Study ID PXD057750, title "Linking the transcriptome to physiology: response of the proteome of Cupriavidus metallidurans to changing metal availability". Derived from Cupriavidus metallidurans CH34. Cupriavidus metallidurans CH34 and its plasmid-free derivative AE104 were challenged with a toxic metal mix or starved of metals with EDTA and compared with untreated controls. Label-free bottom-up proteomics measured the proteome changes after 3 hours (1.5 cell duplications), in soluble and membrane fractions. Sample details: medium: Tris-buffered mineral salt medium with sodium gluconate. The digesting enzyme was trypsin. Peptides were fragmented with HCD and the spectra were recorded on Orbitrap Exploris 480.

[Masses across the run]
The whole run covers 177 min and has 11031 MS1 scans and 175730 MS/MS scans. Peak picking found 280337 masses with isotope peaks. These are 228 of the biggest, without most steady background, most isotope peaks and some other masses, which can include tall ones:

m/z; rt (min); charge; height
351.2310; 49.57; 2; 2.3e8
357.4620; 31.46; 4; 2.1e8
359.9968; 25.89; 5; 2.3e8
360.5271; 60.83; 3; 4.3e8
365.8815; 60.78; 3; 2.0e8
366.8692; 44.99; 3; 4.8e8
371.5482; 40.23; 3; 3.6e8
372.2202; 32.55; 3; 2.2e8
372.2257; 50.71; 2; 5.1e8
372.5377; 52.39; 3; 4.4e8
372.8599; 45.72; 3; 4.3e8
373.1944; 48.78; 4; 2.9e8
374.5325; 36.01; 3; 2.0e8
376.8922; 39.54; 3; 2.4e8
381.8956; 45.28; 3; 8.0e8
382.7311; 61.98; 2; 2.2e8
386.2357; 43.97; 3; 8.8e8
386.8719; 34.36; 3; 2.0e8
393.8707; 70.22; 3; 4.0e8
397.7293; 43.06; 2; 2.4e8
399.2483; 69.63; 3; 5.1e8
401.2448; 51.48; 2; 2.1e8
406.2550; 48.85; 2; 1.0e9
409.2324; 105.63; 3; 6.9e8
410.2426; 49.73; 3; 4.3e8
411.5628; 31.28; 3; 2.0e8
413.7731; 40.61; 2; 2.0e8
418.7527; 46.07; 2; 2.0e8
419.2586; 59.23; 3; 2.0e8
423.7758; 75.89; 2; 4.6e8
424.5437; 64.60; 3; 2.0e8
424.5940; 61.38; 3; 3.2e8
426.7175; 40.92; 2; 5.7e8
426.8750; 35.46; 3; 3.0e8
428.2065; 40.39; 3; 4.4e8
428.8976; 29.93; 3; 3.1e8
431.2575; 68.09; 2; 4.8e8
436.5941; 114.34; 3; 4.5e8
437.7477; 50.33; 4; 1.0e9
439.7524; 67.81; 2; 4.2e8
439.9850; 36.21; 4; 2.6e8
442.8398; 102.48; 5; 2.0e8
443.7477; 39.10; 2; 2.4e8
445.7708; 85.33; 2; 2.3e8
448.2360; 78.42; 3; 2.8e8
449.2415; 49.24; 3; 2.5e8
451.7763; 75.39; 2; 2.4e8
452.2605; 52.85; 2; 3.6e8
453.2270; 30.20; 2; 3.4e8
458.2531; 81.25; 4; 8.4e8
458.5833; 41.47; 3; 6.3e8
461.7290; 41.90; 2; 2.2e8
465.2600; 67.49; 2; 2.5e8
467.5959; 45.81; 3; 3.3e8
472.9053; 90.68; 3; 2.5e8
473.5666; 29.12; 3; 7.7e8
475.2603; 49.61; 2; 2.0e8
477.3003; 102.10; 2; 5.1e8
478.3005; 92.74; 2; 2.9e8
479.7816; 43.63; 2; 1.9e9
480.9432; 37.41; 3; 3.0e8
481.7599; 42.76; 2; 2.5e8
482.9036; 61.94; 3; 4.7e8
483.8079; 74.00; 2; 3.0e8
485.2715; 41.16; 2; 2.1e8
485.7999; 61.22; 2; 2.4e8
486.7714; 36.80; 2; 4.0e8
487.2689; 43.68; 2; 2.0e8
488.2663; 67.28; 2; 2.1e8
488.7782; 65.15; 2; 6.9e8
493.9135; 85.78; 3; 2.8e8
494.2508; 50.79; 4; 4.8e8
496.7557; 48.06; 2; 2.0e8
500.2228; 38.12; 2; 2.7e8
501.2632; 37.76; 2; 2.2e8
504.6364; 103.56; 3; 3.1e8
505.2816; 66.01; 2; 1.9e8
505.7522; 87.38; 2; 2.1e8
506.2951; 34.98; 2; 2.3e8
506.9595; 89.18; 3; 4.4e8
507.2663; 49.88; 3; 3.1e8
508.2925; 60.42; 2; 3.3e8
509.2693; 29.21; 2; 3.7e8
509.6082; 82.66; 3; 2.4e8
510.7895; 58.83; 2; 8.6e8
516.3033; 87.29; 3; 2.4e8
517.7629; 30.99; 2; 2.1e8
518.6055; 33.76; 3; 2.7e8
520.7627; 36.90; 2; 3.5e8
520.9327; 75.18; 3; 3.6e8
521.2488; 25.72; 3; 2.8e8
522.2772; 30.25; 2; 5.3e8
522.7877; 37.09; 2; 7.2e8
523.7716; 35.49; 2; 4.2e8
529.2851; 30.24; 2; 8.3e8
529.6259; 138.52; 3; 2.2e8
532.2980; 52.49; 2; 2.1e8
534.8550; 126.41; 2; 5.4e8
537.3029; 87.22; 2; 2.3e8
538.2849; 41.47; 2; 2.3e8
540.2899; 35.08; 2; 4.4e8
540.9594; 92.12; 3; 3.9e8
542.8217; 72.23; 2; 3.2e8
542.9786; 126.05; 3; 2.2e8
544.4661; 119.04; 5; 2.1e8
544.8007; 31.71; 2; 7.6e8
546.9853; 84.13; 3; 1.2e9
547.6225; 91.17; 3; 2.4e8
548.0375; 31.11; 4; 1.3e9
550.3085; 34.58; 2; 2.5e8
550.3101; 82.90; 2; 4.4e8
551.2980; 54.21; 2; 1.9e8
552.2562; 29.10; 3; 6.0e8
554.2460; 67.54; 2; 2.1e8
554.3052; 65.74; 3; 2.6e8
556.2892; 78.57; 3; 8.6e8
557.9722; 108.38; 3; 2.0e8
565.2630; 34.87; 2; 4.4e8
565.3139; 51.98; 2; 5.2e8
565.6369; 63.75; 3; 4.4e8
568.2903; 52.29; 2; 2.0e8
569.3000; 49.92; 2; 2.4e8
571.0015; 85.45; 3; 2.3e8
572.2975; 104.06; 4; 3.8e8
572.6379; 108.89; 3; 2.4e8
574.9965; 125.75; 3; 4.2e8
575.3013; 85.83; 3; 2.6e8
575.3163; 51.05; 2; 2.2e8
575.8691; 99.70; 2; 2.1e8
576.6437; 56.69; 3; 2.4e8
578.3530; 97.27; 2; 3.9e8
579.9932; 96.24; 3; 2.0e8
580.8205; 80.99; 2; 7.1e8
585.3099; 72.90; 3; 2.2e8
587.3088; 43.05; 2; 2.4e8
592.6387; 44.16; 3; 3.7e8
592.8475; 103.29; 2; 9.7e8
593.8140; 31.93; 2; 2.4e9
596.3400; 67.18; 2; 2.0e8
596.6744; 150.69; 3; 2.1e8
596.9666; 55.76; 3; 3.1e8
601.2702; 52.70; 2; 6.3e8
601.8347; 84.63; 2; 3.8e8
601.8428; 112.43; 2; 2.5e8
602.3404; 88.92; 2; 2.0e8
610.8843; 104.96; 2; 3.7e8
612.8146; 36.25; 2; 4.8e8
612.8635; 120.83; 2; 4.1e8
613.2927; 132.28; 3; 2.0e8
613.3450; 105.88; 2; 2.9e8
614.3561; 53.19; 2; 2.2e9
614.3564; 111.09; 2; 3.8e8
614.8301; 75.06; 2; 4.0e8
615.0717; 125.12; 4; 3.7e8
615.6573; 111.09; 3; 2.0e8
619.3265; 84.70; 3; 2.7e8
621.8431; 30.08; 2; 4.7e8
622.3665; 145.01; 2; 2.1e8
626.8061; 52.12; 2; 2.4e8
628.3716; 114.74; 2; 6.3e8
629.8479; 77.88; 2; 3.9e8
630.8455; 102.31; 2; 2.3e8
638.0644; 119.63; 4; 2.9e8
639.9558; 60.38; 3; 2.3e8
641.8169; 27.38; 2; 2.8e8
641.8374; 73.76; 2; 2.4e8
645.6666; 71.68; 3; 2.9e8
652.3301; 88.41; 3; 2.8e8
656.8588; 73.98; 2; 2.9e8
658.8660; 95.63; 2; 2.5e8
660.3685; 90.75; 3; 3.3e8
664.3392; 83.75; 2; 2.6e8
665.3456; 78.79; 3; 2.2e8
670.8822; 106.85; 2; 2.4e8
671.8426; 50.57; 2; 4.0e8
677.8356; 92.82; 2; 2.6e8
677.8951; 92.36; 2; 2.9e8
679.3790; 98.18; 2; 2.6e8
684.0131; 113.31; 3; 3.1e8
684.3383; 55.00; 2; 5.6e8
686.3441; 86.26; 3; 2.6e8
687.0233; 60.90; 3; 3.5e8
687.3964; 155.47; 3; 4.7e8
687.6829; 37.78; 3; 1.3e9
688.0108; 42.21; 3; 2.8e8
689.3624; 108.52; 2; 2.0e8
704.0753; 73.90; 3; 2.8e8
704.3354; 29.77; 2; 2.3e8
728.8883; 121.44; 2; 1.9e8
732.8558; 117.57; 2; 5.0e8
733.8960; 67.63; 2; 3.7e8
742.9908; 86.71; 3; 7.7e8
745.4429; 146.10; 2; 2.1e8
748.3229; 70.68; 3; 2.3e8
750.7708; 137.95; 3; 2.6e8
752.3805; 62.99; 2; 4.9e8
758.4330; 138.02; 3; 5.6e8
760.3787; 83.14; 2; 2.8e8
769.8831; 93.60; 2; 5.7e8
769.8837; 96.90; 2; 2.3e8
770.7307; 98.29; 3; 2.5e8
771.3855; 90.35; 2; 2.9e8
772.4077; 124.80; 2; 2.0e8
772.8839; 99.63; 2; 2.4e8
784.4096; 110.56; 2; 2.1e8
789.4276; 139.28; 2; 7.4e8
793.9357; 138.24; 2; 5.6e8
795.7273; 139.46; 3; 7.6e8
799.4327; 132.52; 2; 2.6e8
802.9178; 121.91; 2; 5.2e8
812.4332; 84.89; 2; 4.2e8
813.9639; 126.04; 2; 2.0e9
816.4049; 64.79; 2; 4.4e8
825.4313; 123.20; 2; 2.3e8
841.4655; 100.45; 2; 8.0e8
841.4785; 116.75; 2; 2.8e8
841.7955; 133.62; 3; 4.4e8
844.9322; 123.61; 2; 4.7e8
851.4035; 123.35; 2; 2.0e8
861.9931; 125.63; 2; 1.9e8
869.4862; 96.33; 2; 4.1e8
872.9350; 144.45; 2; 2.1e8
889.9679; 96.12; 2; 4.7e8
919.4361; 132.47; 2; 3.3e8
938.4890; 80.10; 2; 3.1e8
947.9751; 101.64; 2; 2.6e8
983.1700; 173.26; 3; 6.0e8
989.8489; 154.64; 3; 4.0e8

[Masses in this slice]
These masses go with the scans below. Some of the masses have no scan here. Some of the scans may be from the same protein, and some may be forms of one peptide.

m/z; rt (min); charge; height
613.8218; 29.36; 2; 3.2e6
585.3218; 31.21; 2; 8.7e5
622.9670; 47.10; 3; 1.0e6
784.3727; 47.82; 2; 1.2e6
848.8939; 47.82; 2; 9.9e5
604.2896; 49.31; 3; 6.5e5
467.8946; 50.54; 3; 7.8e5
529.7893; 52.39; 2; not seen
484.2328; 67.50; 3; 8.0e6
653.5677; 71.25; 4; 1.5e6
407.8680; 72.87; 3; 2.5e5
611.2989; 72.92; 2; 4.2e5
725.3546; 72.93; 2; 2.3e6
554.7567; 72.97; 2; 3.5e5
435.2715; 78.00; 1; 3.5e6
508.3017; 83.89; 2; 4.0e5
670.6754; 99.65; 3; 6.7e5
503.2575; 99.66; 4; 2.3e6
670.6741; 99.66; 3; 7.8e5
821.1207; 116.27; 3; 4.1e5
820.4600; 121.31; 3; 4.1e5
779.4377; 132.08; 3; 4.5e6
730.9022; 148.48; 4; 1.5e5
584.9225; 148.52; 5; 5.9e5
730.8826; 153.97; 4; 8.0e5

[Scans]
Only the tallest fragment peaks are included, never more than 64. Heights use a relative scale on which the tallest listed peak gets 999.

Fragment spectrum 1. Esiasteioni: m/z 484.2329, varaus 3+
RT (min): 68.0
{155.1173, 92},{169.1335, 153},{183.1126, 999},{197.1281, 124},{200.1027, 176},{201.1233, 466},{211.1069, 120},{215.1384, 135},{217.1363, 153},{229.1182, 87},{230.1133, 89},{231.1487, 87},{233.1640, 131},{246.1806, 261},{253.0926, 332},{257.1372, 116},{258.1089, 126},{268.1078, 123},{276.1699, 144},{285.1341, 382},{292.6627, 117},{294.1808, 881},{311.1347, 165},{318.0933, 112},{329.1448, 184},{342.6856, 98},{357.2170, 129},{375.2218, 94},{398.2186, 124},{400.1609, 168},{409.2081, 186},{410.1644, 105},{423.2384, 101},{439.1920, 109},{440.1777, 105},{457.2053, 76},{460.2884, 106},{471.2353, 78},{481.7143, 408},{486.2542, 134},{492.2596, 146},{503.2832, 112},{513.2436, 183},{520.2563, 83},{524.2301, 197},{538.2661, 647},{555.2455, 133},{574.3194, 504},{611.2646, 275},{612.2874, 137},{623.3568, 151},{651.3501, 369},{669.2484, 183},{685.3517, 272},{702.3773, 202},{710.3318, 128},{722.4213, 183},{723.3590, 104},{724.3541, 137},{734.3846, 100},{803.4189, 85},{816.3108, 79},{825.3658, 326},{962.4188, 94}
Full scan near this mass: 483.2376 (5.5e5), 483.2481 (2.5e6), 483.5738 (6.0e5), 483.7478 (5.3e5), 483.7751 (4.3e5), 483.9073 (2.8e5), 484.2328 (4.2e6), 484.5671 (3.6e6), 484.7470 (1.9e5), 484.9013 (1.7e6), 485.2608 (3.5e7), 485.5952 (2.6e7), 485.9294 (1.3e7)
Peak identities:
ion	m/z
a2	201.1233
b2-H2O	211.1069
b2	229.1182
y2-H2O	276.1699
y2	294.1808
internal-SN[+0.9840]D	318.0933
internal-LFH	398.2186
internal-FHD	400.1609
y3	409.2081
internal-HDVS	439.1920
y8++	481.7143
internal-LFHD	513.2436
y4	524.2301
y9++	555.2455
y5	611.2646
y6	710.3318
y7	825.3658
y8	962.4188
Ranked matches:
  EVLFHDVSN[+0.9840]DFK: 0.99

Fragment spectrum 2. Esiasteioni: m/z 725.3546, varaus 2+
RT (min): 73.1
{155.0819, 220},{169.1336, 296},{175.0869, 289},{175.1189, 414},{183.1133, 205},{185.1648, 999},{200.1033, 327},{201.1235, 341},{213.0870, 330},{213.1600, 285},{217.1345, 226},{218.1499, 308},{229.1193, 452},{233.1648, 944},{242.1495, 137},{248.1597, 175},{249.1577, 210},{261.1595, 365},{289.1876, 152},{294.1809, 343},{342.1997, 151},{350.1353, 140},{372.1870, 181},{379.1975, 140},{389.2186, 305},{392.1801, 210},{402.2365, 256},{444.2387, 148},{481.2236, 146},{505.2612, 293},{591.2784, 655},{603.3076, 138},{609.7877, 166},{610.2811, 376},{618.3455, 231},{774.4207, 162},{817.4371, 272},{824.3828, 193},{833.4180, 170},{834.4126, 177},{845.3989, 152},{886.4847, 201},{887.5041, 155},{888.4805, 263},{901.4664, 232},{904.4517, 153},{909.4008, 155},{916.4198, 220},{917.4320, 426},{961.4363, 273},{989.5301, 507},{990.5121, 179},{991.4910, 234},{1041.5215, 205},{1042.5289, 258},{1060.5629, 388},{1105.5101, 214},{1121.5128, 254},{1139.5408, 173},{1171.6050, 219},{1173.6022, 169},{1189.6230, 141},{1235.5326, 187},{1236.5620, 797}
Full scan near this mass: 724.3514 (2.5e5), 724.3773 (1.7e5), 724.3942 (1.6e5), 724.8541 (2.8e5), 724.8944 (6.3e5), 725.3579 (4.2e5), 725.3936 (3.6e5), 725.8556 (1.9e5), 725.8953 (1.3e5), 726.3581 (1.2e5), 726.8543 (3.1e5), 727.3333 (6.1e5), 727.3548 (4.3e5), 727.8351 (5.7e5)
Compared with scan 1, the neutral mass is about 0.98 Da lighter. Recurring here: that scan's b2 and y2. Moved by the same mass, divided by the ion's charge: that scan's y5 to 610.2811, y7 to 824.3828, y8 to 961.4363, y8++ to 481.2236.
Peak identities:
ion	m/z
a2	201.1235
b2	229.1193
y2	294.1809
b3	342.1997
y3-NH3	392.1801
y8++	481.2236
y5	610.2811
y7	824.3828
y8	961.4363
Ranked matches:
  EVLFHDVSNDFK: 0.60
Likely co-fragmented peptide: FLQATAAQITDAAK/2 at m/z 724.89, with y2 218.1499, b2 261.1595, y3 289.1876, b3 389.2186, y5 505.2612, y6 618.3455, y8 817.4371, y9 888.4805, y10 989.5301, y11 1060.5629

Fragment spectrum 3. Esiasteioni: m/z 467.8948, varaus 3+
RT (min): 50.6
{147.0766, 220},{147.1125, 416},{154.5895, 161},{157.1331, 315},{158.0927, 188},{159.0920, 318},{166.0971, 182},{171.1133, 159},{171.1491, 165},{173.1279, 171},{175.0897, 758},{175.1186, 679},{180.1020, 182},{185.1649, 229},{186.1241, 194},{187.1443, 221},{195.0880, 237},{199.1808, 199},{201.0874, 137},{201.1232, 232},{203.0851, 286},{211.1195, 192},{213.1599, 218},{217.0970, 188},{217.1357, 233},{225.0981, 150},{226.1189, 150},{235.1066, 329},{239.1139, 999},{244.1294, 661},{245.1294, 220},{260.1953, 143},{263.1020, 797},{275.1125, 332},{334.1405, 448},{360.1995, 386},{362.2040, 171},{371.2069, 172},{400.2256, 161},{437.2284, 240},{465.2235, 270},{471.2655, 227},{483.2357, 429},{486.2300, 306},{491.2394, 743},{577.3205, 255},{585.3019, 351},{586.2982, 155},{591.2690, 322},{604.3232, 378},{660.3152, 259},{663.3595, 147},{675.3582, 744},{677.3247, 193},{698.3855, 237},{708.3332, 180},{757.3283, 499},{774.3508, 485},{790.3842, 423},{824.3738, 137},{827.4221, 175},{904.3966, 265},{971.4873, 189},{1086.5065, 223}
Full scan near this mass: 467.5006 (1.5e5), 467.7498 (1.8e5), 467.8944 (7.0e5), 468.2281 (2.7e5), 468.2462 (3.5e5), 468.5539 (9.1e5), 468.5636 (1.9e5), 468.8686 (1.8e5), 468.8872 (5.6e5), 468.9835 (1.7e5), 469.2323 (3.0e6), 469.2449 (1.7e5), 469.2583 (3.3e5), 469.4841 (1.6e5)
Peak identities:
ion	m/z
y1	147.1125
a2	175.0897
b2	203.0851
y4-NH3++	235.1066
y3	371.2069
y4	486.2300
y5	585.3019
y6	698.3855
y7	827.4221
y9	971.4873
y10	1086.5065
Ranked matches:
  AMLDGSEIVDSHK: 0.99

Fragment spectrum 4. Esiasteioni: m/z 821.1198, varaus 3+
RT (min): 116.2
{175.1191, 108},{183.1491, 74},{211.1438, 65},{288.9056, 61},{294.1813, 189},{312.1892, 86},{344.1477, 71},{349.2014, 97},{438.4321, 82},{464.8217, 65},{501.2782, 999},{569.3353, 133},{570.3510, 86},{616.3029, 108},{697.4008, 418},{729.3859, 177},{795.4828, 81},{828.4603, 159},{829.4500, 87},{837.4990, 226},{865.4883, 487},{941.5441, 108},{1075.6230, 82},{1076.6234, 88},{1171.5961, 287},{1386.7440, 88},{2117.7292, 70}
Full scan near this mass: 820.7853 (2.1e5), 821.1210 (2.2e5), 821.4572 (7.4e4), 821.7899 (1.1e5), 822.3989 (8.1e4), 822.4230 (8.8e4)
Peak identities:
ion	m/z
y1	175.1191
internal-PI-CO	183.1491
internal-PI	211.1438
internal-PIT-H2O	294.1813
internal-PIT	312.1892
internal-LN[+0.9840]D	344.1477
b6++	349.2014
y4	501.2782
b5	569.3353
y5	616.3029
b6	697.4008
y6	729.3859
y7	828.4603
a8	837.4990
b8	865.4883
y8	941.5441
b10	1075.6230
b10 isotope	1076.6234
y10	1171.5961
Ranked matches:
  RVELAQPAPITLN[+0.9840]DLVIDPQTR at M+1: 0.90

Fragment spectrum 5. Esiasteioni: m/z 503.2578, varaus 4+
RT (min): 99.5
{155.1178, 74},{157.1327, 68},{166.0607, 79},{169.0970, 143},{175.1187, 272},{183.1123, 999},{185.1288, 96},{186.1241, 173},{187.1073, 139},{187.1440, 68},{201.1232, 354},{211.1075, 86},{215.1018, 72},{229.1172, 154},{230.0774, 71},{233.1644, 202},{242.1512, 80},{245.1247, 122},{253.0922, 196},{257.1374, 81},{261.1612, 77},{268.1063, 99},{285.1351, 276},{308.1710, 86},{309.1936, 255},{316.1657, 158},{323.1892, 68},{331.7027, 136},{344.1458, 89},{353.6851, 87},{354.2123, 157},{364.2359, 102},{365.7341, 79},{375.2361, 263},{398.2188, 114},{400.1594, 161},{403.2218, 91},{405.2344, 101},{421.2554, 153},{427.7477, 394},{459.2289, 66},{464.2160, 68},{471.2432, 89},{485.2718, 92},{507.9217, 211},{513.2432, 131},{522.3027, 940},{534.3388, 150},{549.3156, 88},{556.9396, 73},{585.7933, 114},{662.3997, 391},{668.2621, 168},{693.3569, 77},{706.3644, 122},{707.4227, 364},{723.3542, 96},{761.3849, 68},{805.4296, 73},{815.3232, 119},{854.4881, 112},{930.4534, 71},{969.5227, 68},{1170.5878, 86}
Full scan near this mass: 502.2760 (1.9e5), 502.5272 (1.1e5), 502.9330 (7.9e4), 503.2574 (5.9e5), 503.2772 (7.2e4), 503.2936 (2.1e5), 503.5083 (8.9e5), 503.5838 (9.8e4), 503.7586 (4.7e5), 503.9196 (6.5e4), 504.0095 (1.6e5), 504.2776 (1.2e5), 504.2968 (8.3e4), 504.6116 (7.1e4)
Relative to scan 1, the neutral mass is about 559.33 Da heavier. The peaks in common include that scan's b2. Moved by the same mass, divided by the ion's charge: that scan's y5 to 1170.5878 (y9 here), y8++ to 761.3849 (y12++ here).
Peak identities:
ion	m/z
y1	175.1187
a2	201.1232
b2-H2O	211.1075
b2	229.1172
y5++	354.2123
y3	375.2361
internal-LFH	398.2188
internal-FHD	400.1594
y6++	427.7477
y12+++	507.9217
internal-LFHD	513.2432
y4	522.3027
y13+++	556.9396
y9++	585.7933
y5	707.4227
b6-H2O	723.3542
y12++	761.3849
y6	854.4881
y7	969.5227
y9	1170.5878
Ranked matches:
  EVLFHDVSNDFK[+57.0215]FVTR: 0.90

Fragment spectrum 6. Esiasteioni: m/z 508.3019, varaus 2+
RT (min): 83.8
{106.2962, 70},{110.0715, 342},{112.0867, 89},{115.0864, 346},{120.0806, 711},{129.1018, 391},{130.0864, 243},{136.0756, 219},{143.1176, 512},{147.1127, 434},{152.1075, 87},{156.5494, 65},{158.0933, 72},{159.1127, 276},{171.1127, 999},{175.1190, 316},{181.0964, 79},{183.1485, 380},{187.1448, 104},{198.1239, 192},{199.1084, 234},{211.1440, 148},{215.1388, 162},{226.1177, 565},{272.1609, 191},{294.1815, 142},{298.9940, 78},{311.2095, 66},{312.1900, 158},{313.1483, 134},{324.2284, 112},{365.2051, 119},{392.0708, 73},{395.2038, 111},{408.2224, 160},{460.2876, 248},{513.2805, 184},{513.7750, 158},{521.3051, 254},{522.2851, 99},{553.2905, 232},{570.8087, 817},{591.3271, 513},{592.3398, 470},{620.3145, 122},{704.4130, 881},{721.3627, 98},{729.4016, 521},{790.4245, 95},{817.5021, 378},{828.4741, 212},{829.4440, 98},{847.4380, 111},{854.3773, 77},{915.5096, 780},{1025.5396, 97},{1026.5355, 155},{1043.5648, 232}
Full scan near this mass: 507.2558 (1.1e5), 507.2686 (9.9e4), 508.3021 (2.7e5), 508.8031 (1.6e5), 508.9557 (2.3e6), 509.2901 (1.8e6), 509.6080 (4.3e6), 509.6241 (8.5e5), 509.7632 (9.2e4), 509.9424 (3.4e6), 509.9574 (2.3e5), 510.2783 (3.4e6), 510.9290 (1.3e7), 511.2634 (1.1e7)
Peak identities:
ion	m/z
R-NH3 immonium	112.0867
y1-NH3	158.0933
a2	171.1127
y1	175.1190
b2-H2O	181.0964
b2	199.1084
b3-H2O	294.1815
b3	312.1900
internal-PIL	324.2284
y4	460.2876
y5	591.3271
y6	704.4130
y7	817.5021
Ranked matches:
  TPILMLTAR: 0.99

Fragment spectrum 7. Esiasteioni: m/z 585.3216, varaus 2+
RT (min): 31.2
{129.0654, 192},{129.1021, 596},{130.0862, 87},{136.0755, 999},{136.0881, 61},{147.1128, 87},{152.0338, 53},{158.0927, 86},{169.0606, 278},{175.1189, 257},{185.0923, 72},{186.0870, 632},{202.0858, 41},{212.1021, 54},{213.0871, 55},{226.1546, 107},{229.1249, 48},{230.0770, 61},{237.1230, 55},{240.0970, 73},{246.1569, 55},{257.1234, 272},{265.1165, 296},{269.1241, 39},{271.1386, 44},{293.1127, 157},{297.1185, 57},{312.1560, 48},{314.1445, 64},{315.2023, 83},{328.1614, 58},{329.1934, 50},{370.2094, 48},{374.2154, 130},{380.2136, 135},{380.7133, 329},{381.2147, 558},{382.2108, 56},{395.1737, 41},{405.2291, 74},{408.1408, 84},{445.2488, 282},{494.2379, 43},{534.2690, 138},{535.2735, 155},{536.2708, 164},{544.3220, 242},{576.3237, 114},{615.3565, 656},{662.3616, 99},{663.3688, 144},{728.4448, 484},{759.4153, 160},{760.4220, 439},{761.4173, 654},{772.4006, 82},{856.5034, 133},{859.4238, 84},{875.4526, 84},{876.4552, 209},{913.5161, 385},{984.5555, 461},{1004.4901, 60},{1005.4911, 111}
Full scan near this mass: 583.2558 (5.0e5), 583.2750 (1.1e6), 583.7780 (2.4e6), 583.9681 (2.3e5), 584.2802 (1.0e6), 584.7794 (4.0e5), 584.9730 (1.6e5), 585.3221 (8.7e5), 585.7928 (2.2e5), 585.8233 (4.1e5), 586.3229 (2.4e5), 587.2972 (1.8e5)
Peak identities:
ion	m/z
a2	158.0927
b2-NH3	169.0606
y1	175.1189
b2	186.0870
b3-NH3	240.0970
y2	246.1569
b3	257.1234
internal-AGAA	271.1386
b4-NH3	297.1185
b4	314.1445
internal-AGQI	370.2094
y4	374.2154
y5	445.2488
y6	544.3220
parent-H2O++	576.3237
y7	615.3565
y8	728.4448
y9	856.5034
y10	913.5161
y11	984.5555
Ranked matches:
  GQAGQIAVAGAAR: 0.99

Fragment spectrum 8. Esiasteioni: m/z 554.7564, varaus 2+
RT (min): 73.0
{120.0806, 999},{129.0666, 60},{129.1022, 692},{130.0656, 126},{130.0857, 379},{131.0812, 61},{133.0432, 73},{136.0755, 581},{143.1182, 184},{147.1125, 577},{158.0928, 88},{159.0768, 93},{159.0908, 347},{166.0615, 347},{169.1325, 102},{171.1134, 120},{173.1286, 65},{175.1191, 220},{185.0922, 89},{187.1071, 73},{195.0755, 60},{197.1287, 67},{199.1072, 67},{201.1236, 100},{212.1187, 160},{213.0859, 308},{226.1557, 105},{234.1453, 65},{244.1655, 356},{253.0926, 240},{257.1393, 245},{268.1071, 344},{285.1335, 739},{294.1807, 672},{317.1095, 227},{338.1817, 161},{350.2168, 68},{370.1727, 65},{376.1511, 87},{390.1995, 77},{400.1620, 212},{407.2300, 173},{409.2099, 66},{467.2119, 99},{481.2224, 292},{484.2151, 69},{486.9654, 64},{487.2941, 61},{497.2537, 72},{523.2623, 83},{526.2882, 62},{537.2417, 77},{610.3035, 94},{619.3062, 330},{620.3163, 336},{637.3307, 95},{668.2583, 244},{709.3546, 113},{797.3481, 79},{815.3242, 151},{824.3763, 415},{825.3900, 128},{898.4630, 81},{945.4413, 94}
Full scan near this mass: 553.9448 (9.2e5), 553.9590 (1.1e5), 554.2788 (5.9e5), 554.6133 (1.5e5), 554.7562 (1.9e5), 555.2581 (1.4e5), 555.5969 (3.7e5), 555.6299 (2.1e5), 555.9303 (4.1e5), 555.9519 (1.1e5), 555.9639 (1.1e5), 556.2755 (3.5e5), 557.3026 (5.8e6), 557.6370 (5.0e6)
Peak identities:
ion	m/z
F immonium	120.0806
y1-H2O	129.1022
y1-NH3	130.0857
y1	147.1125
a2	257.1393
b2	285.1335
y2	294.1807
internal-SND	317.1095
b3	400.1620
y3	409.2099
y8++	481.2224
y6	709.3546
b7	815.3242
y7	824.3763
Ranked matches:
  FHDVSNDFK: 0.99

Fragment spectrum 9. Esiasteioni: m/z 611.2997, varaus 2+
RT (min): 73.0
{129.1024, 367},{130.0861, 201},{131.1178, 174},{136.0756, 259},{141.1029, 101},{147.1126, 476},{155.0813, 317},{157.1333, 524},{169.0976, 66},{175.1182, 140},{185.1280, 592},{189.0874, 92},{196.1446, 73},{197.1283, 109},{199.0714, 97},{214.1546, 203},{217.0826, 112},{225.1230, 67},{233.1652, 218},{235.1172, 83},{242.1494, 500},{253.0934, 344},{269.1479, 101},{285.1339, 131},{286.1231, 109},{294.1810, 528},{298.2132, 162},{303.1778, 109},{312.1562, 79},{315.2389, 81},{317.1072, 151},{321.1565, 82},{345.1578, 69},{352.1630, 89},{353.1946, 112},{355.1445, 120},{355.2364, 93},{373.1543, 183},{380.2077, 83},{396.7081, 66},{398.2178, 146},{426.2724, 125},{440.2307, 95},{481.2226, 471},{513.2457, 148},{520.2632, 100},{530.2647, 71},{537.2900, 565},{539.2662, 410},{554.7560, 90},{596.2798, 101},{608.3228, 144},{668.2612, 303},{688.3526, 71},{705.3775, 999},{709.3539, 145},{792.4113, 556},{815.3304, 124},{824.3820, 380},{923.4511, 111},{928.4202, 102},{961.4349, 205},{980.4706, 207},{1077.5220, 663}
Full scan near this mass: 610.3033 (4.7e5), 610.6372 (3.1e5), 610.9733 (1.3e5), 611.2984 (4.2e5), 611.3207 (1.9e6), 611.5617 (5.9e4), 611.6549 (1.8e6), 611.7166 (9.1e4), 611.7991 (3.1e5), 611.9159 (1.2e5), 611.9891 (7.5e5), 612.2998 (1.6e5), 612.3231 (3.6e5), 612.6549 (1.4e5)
Against scan 8, this peptide measures about 113.09 Da heavier. Recurring here: that scan's y1, y2, y6, y7 and y8++. Moved by the same mass: that scan's b2 to 398.2178 (b3 here), b3 to 513.2457 (b4 here), b7 to 928.4202 (b8 here).
Peak identities:
ion	m/z
y1-H2O	129.1024
y1-NH3	130.0861
y1	147.1126
a2	233.1652
y2	294.1810
internal-SND	317.1072
internal-HDV	352.1630
b3-H2O	380.2077
b3	398.2178
y8++	481.2226
b4	513.2457
y9++	554.7560
y6	709.3539
y7	824.3820
b8	928.4202
y8	961.4349
Ranked matches:
  LFHDVSNDFK: 0.99

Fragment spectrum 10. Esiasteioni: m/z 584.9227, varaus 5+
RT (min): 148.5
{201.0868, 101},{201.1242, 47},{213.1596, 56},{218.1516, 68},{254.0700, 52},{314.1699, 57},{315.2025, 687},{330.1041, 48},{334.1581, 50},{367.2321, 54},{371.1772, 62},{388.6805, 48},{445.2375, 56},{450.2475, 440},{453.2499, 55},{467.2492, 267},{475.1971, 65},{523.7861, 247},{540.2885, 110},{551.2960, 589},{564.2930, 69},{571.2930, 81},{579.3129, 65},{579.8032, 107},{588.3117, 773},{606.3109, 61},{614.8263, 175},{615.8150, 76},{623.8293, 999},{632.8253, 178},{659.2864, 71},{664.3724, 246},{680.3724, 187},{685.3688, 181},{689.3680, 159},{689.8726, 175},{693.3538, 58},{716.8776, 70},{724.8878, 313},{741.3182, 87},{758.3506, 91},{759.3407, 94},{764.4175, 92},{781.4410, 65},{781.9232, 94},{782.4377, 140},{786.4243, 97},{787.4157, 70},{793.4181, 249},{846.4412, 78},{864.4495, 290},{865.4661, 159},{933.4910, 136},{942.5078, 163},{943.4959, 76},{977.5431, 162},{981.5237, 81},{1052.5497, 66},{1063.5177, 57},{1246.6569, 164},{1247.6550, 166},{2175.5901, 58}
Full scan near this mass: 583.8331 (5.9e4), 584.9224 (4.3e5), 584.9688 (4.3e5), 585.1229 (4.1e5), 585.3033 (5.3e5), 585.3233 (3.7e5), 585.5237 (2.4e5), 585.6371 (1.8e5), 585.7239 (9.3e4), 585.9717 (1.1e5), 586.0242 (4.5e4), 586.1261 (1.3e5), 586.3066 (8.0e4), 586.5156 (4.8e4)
Peak identities:
ion	m/z
internal-EA	201.0868
y2-NH3	201.1242
y2	218.1516
internal-IEA	314.1699
y3	315.2025
internal-PC[+57.0215]I	371.1772
b9++	467.2492
b10++	523.7861
y10++	540.2885
y5-NH3	571.2930
b11-H2O++	579.3129
b11-NH3++	579.8032
y5	588.3117
b12-H2O++	614.8263
b12++	623.8293
y12++	632.8253
b13++	680.3724
y6	685.3688
y13++	689.3680
y13++ isotope	689.8726
y14++	724.8878
y7	786.4243
b9	933.4910
y9	942.5078
b19-NH3++	981.5237
b12	1246.6569
b12 isotope	1247.6550
Ranked matches:
  GHSGVRPELIEALLALANHGVTPC[+57.0215]IPAK: 0.99
Likely co-fragmented peptide: NAFNETVIAELTGAFR/3 at m/z 584.97, with y4 450.2475, y5 551.2960, y7 793.4181, y9 977.5431

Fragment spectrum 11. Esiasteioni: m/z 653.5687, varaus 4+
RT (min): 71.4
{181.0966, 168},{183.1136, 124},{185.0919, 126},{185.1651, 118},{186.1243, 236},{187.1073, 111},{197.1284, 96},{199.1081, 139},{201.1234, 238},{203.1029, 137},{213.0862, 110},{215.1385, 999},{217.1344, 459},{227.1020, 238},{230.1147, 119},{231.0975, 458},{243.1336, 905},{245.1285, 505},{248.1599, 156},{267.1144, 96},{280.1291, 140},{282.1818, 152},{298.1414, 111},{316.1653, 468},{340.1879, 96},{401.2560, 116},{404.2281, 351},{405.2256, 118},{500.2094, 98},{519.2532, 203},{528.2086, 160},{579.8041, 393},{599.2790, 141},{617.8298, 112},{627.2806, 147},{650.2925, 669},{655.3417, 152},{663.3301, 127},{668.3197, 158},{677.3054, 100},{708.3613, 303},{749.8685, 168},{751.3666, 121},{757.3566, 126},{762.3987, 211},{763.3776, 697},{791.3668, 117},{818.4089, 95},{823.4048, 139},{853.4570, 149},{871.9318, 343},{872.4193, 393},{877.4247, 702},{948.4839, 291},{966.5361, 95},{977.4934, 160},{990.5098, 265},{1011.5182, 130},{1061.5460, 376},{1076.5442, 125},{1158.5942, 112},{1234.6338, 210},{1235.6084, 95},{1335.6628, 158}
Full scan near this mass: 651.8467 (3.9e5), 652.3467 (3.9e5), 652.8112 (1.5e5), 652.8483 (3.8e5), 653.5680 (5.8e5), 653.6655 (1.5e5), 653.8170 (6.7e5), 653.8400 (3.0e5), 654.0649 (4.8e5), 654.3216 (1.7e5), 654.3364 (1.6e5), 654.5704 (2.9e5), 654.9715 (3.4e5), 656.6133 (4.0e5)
Peak identities:
ion	m/z
a2	215.1385
internal-TAG	230.1147
b2	243.1336
y4	404.2281
y5	519.2532
y6	650.2925
y13++	749.8685
y20+++	757.3566
y7	763.3776
y14++	823.4048
y15++	871.9318
y8	948.4839
y9	1076.5442
y11	1234.6338
y12	1335.6628
Ranked matches:
  IEVSSESHPFYTGTQK[+57.0215]IMDTAGR: 0.90

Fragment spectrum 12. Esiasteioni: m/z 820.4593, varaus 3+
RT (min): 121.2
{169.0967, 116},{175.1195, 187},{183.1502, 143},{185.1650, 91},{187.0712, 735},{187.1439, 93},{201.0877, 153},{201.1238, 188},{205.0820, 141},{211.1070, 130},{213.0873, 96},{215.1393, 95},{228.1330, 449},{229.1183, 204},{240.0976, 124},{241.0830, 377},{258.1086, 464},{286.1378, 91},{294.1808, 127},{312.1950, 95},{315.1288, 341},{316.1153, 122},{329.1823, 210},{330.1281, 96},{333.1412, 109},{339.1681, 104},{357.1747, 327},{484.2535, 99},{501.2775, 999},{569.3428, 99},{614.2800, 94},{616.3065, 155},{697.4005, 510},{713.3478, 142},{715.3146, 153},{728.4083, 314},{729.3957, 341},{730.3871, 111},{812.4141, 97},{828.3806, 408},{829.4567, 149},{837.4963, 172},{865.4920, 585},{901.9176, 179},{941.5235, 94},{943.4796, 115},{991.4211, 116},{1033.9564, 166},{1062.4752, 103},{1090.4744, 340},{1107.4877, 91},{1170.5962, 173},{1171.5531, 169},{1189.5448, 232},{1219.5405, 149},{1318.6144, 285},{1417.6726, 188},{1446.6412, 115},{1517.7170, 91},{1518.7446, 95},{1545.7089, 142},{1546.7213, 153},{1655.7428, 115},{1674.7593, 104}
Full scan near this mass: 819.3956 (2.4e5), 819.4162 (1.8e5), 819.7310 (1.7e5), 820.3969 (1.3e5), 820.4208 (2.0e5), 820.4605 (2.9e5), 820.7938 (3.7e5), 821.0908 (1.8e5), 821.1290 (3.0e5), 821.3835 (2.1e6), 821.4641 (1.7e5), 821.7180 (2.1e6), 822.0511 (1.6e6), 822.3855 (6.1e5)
Peak identities:
ion	m/z
y1	175.1195
internal-PIT-H2O	294.1808
internal-PIT	312.1950
internal-TLN	329.1823
y4-NH3	484.2535
y4	501.2775
b5	569.3428
y5	616.3065
b6	697.4005
y6	729.3957
a8	837.4963
b8	865.4920
Ranked matches:
  RVELAQPAPITLNDLVIDPQTR: 0.90

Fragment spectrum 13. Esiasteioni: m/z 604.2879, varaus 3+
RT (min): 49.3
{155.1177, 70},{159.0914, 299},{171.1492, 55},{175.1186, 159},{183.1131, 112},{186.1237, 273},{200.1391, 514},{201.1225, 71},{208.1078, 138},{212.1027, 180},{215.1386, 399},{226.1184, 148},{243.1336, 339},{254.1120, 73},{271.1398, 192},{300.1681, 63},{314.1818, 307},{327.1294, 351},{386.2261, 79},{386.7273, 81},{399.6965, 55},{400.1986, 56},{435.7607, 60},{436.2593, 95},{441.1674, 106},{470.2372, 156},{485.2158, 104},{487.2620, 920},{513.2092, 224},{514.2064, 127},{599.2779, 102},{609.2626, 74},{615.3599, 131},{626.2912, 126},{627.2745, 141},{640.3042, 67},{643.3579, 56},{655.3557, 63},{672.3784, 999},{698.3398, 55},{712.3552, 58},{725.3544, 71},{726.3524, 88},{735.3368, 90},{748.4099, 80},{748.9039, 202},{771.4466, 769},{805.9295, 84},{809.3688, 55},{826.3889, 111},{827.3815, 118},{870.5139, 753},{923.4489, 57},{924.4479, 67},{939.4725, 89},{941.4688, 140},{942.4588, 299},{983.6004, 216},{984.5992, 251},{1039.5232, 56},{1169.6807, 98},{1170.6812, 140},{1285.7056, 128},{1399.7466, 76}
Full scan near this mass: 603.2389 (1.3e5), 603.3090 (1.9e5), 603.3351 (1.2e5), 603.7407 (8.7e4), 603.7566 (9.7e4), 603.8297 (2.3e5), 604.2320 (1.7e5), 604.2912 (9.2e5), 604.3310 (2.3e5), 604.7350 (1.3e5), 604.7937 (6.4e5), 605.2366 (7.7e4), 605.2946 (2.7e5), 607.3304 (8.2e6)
Peak identities: none made
Ranked matches: unknown

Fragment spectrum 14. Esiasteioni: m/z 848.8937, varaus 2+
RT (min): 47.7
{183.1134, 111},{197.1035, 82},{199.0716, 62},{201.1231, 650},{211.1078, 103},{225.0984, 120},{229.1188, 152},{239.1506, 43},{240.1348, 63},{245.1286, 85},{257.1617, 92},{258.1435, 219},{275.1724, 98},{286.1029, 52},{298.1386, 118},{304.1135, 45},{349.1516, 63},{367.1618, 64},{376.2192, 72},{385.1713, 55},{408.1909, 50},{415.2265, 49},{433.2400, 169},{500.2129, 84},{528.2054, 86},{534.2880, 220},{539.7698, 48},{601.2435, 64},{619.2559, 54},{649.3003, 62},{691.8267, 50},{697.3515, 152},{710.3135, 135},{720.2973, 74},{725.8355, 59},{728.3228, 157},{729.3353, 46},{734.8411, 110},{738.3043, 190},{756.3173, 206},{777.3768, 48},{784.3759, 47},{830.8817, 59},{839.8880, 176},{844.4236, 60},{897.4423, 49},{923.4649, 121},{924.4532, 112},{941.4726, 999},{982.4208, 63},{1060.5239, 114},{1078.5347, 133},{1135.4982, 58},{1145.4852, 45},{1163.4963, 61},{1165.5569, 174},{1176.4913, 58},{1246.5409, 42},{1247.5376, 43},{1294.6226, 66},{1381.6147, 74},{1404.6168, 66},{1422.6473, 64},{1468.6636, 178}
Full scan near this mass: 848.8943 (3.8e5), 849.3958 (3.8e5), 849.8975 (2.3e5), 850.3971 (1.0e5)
Peak identities:
ion	m/z
internal-SH-CO	197.1035
a2	201.1231
b2-H2O	211.1078
internal-SH	225.0984
b2	229.1188
internal-PF	245.1286
y2-H2O	257.1617
y2-NH3	258.1435
y2	275.1724
internal-SSE-H2O	286.1029
b3-H2O	298.1386
internal-SSE	304.1135
y3	376.2192
b4-H2O	385.1713
internal-PFY	408.1909
y4-H2O	415.2265
y4	433.2400
y5	534.2880
y9++	539.7698
b6-H2O	601.2435
b6	619.2559
y6	697.3515
y13-H2O++	725.8355
a7	728.3228
y13++	734.8411
b7-H2O	738.3043
b7	756.3173
y14++	784.3759
parent-H2O++	839.8880
y7	844.4236
y8-H2O	923.4649
y8-NH3	924.4532
y8	941.4726
b9-H2O	982.4208
y9-H2O	1060.5239
y9	1078.5347
b10-H2O	1145.4852
b10	1163.4963
y10	1165.5569
b11-H2O	1246.5409
b11-H2O isotope	1247.5376
y11	1294.6226
b13-H2O	1404.6168
y13	1468.6636
Ranked matches:
  EVSSESHPFYTGTQK: 0.99

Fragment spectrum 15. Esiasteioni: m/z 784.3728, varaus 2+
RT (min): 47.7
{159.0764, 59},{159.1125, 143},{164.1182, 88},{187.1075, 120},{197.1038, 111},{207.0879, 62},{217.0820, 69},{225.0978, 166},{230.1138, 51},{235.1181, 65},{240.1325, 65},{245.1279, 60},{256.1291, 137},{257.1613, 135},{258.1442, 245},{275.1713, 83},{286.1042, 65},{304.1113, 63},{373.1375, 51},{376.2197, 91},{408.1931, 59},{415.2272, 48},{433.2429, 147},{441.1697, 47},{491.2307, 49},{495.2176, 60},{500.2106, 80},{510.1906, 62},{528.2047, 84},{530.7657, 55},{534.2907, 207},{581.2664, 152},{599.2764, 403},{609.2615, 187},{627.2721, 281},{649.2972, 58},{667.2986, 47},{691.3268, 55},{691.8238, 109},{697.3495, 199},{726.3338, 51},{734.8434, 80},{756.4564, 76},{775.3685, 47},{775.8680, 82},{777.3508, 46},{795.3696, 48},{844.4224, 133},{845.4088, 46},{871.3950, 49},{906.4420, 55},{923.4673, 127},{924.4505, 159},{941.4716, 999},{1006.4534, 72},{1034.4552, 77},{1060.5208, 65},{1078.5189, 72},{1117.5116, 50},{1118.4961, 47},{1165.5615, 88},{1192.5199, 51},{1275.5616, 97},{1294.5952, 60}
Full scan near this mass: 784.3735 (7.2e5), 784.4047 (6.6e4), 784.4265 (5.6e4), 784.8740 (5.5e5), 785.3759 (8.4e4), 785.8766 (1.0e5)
Relative to scan 14, the neutral mass is about 129.04 Da lighter. The two peak together, so the shorter may have broken off the longer in the ion source. Recurring here: scan 14's y5, y6, y7, y8, y9, y10, y11 and y13++. Shifted by that mass: scan 14's b7 to 627.2721 (b6 here), b10 to 1034.4552 (b9 here).
Peak identities:
ion	m/z
internal-TG	159.0764
a2	159.1125
b2	187.1075
internal-SH-CO	197.1038
internal-SH-H2O	207.0879
internal-SE	217.0820
internal-SH	225.0978
internal-TQ	230.1138
internal-HP	235.1181
internal-PF	245.1279
b3-H2O	256.1291
y2-H2O	257.1613
y2-NH3	258.1442
y2	275.1713
internal-SSE-H2O	286.1042
internal-SSE	304.1113
y3	376.2197
internal-PFY	408.1931
y4-H2O	415.2272
y4	433.2429
internal-SESH	441.1697
y9-H2O++	530.7657
y5	534.2907
a6	599.2764
b6-H2O	609.2615
b6	627.2721
y12++	691.3268
y6	697.3495
y13-NH3++	726.3338
y13++	734.8434
parent-H2O++	775.3685
parent-NH3++	775.8680
y7	844.4224
b8	871.3950
y8-H2O	923.4673
y8-NH3	924.4505
y8	941.4716
b9	1034.4552
y9-H2O	1060.5208
y9	1078.5189
b10-H2O	1117.5116
y10	1165.5615
b11	1192.5199
b12-H2O	1275.5616
y11	1294.5952
Ranked matches:
  VSSESHPFYTGTQK: 0.99

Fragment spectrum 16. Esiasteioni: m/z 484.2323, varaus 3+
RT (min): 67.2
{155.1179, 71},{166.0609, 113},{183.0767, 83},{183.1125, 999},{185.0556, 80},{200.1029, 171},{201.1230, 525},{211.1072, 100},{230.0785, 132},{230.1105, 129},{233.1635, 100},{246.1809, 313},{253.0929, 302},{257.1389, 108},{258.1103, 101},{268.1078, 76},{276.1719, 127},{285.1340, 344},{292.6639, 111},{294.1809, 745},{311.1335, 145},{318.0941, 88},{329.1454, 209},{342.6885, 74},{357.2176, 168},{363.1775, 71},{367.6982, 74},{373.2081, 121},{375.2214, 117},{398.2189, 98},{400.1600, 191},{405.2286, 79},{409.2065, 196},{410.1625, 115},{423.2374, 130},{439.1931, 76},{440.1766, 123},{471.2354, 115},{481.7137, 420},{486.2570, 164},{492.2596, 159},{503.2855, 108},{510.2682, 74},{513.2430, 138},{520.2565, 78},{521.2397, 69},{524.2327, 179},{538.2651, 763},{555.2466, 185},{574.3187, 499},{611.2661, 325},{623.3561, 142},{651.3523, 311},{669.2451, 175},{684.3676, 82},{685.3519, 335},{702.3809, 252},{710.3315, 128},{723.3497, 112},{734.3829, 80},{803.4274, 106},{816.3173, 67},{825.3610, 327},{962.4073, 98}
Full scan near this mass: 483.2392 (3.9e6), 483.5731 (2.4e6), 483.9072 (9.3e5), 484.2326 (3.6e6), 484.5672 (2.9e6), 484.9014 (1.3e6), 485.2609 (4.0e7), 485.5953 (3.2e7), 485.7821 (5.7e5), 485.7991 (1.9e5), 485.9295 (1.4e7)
Same precursor as scan 1. The peaks in common include scan 1's y3, y4, y5, y6, y7, y8, y8++ and y9++.
Peak identities:
ion	m/z
a2	201.1230
b2-H2O	211.1072
y2-H2O	276.1719
y2	294.1809
internal-SN[+0.9840]D	318.0941
internal-LFH	398.2189
internal-FHD	400.1600
y3	409.2065
internal-HDVS	439.1931
y8++	481.7137
internal-LFHD	513.2430
y4	524.2327
y9++	555.2466
y5	611.2661
y6	710.3315
b6-H2O	723.3497
y7	825.3610
y8	962.4073
Ranked matches:
  EVLFHDVSN[+0.9840]DFK: 0.99

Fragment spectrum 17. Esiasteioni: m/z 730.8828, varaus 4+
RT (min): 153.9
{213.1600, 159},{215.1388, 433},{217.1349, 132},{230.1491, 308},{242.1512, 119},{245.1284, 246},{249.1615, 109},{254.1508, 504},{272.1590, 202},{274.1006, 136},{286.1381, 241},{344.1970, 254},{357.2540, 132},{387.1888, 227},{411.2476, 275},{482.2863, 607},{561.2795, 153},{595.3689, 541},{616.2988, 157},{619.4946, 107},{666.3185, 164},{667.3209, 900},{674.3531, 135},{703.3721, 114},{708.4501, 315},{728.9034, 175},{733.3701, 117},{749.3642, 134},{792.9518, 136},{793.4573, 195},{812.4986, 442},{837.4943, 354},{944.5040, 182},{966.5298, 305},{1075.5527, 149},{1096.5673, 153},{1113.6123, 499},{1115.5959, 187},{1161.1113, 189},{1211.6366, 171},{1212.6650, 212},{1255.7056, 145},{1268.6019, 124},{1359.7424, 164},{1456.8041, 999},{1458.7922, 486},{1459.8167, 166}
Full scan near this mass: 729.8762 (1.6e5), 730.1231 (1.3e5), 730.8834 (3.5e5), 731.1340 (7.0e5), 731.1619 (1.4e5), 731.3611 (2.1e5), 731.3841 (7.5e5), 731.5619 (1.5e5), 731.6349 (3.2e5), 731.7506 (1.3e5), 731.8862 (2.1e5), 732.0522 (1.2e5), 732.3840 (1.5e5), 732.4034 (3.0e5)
Peak identities:
ion	m/z
b2	215.1388
internal-PF-CO	217.1349
internal-TK	230.1491
internal-PF	245.1284
b3-H2O	254.1508
b3	272.1590
internal-GLD	286.1381
internal-PFV	344.1970
internal-TGLD	387.1888
y3	411.2476
y4	482.2863
y5	595.3689
y6	708.4501
y12++	728.9034
y13++	792.9518
y13++ isotope	793.4573
y7	837.4943
y8	966.5298
y18++	1096.5673
y9	1113.6123
y10	1212.6650
y11	1359.7424
y12	1456.8041
Ranked matches:
  ITGLDTGADDYLTKPFVFEELLAHVR: 0.99

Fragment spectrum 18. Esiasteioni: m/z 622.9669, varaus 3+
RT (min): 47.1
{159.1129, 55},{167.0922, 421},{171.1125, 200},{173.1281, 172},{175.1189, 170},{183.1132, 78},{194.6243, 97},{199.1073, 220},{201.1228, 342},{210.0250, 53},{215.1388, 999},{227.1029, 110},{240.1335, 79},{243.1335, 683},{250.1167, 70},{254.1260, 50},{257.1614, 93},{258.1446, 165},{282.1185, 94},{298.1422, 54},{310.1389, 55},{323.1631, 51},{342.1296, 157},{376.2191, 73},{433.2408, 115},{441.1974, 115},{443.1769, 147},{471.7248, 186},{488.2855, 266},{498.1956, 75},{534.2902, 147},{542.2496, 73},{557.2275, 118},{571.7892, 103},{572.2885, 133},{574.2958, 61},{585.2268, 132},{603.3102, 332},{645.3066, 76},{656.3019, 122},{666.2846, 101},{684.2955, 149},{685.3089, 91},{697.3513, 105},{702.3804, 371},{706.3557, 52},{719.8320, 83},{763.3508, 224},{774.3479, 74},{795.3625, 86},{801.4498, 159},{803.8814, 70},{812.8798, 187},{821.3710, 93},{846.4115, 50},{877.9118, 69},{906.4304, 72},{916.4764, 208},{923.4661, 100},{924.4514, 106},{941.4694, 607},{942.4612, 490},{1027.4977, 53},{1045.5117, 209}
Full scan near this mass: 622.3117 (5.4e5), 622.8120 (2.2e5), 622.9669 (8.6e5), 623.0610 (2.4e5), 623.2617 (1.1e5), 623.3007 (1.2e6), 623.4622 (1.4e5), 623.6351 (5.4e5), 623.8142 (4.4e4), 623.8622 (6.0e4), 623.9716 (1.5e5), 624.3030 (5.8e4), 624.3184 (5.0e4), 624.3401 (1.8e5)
Compared with scan 14, the neutral mass is about 170.11 Da heavier. Shared peaks include scan 14's y3, y4, y5, y6 and y8.
Peak identities:
ion	m/z
a2	215.1388
b2	243.1335
y2-H2O	257.1614
y2-NH3	258.1446
y3	376.2191
y4	433.2408
internal-SESH[+57.0215]	498.1956
y5	534.2902
b6	645.3066
y6	697.3513
y12++	719.8320
y13++	763.3508
y14-H2O++	803.8814
y14++	812.8798
y8-H2O	923.4661
y8-NH3	924.4514
y8	941.4694
Ranked matches:
  IEVSSESH[+57.0215]PFYTGTQK: 0.70

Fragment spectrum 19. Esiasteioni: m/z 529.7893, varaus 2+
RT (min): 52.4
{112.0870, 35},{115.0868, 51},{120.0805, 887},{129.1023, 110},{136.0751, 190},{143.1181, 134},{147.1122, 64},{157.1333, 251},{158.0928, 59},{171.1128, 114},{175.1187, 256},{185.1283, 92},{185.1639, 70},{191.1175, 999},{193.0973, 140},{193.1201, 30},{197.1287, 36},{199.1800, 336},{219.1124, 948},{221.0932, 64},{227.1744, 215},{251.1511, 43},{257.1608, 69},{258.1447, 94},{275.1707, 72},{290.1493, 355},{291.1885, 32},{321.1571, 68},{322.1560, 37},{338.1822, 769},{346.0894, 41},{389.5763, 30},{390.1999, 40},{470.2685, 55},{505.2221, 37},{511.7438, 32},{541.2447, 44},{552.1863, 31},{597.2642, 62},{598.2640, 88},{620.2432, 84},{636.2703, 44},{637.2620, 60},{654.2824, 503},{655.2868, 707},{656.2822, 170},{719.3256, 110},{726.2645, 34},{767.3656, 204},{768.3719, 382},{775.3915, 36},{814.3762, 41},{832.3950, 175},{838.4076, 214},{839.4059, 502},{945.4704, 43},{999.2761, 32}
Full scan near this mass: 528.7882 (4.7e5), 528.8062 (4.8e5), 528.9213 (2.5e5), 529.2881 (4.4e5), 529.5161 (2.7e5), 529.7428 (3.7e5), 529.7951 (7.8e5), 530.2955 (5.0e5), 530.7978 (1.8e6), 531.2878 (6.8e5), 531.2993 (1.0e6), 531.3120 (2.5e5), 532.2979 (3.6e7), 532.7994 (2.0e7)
Peak identities:
ion	m/z
y1-H2O	129.1023
y1	147.1122
a2	199.1800
b2	227.1744
y2-H2O	257.1608
y2-NH3	258.1447
y2	275.1707
y3	390.1999
y4	505.2221
y5	620.2432
y6	719.3256
y7	832.3950
y8	945.4704
Ranked matches:
  ILLVDDDQK: 0.90
Likely co-fragmented peptide: AFALGGSDYR/2 at m/z 528.76, with y1 175.1187, b2 219.1124, b3 290.1493, y2 338.1822, y5 597.2642, y6 654.2824, y7 767.3656, y8 838.4076

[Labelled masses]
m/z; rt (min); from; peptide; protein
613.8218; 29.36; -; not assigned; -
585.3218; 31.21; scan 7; GQAGQIAVAGAAR; hutH
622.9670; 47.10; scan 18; IEVSSESH[+57.0215]PFYTGTQK (uncertain); rpmE2, if the peptide is right
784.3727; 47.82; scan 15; VSSESHPFYTGTQK; rpmE2
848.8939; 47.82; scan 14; EVSSESHPFYTGTQK; rpmE2
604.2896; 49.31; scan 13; not assigned; -
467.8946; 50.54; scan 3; AMLDGSEIVDSHK; hutH
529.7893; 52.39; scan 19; ILLVDDDQK; Transcriptional regulator two components regulatory system (Q1LCD6)
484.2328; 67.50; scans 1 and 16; EVLFHDVSN[+0.9840]DFK; rpmE2
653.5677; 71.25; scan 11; IEVSSESHPFYTGTQK[+57.0215]IMDTAGR; rpmE2
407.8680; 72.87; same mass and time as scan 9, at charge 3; LFHDVSNDFK; rpmE2
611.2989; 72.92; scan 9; LFHDVSNDFK; rpmE2
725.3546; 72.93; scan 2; EVLFHDVSNDFK (uncertain); rpmE2, if the peptide is right
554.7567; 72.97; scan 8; FHDVSNDFK; rpmE2
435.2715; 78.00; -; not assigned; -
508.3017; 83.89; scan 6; TPILMLTAR; Transcriptional regulator two components regulatory system (Q1LCD6)
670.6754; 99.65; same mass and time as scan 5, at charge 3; EVLFHDVSNDFK[+57.0215]FVTR; rpmE2
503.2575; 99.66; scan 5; EVLFHDVSNDFK[+57.0215]FVTR; rpmE2
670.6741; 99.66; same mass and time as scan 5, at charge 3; EVLFHDVSNDFK[+57.0215]FVTR; rpmE2
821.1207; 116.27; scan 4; RVELAQPAPITLN[+0.9840]DLVIDPQTR at M+1; Transcriptional regulator two components regulatory system (Q1LCD6)
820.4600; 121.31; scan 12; RVELAQPAPITLNDLVIDPQTR; Transcriptional regulator two components regulatory system (Q1LCD6)
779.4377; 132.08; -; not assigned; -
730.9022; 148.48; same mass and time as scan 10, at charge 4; GHSGVRPELIEALLALANHGVTPC[+57.0215]IPAK; hutH
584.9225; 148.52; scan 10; GHSGVRPELIEALLALANHGVTPC[+57.0215]IPAK; hutH
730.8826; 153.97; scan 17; ITGLDTGADDYLTKPFVFEELLAHVR; Transcriptional regulator two components regulatory system (Q1LCD6)

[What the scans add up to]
- Scans 1, 5, 8, 9, 11, 14, 15 and 16: 7 peptides of Large ribosomal subunit protein bL31B (rpmE2, Q1LLG0). These scans cover residues 11-26 and 47-69 of its 86 residues. Scans 2 and 18 may belong here too.
- Scans 3, 7 and 10: 3 peptides of Histidine ammonia-lyase (hutH, Q1LJE8). These scans cover residues 118-145 and 253-278 of its 522 residues.
- Scans 4, 6, 12, 17 and 19: 4 peptides of Transcriptional regulator two components regulatory system (Rmet_5331, Q1LCD6). These scans cover residues 3-11, 72-80, 87-112 and 117-138 of its 225 residues.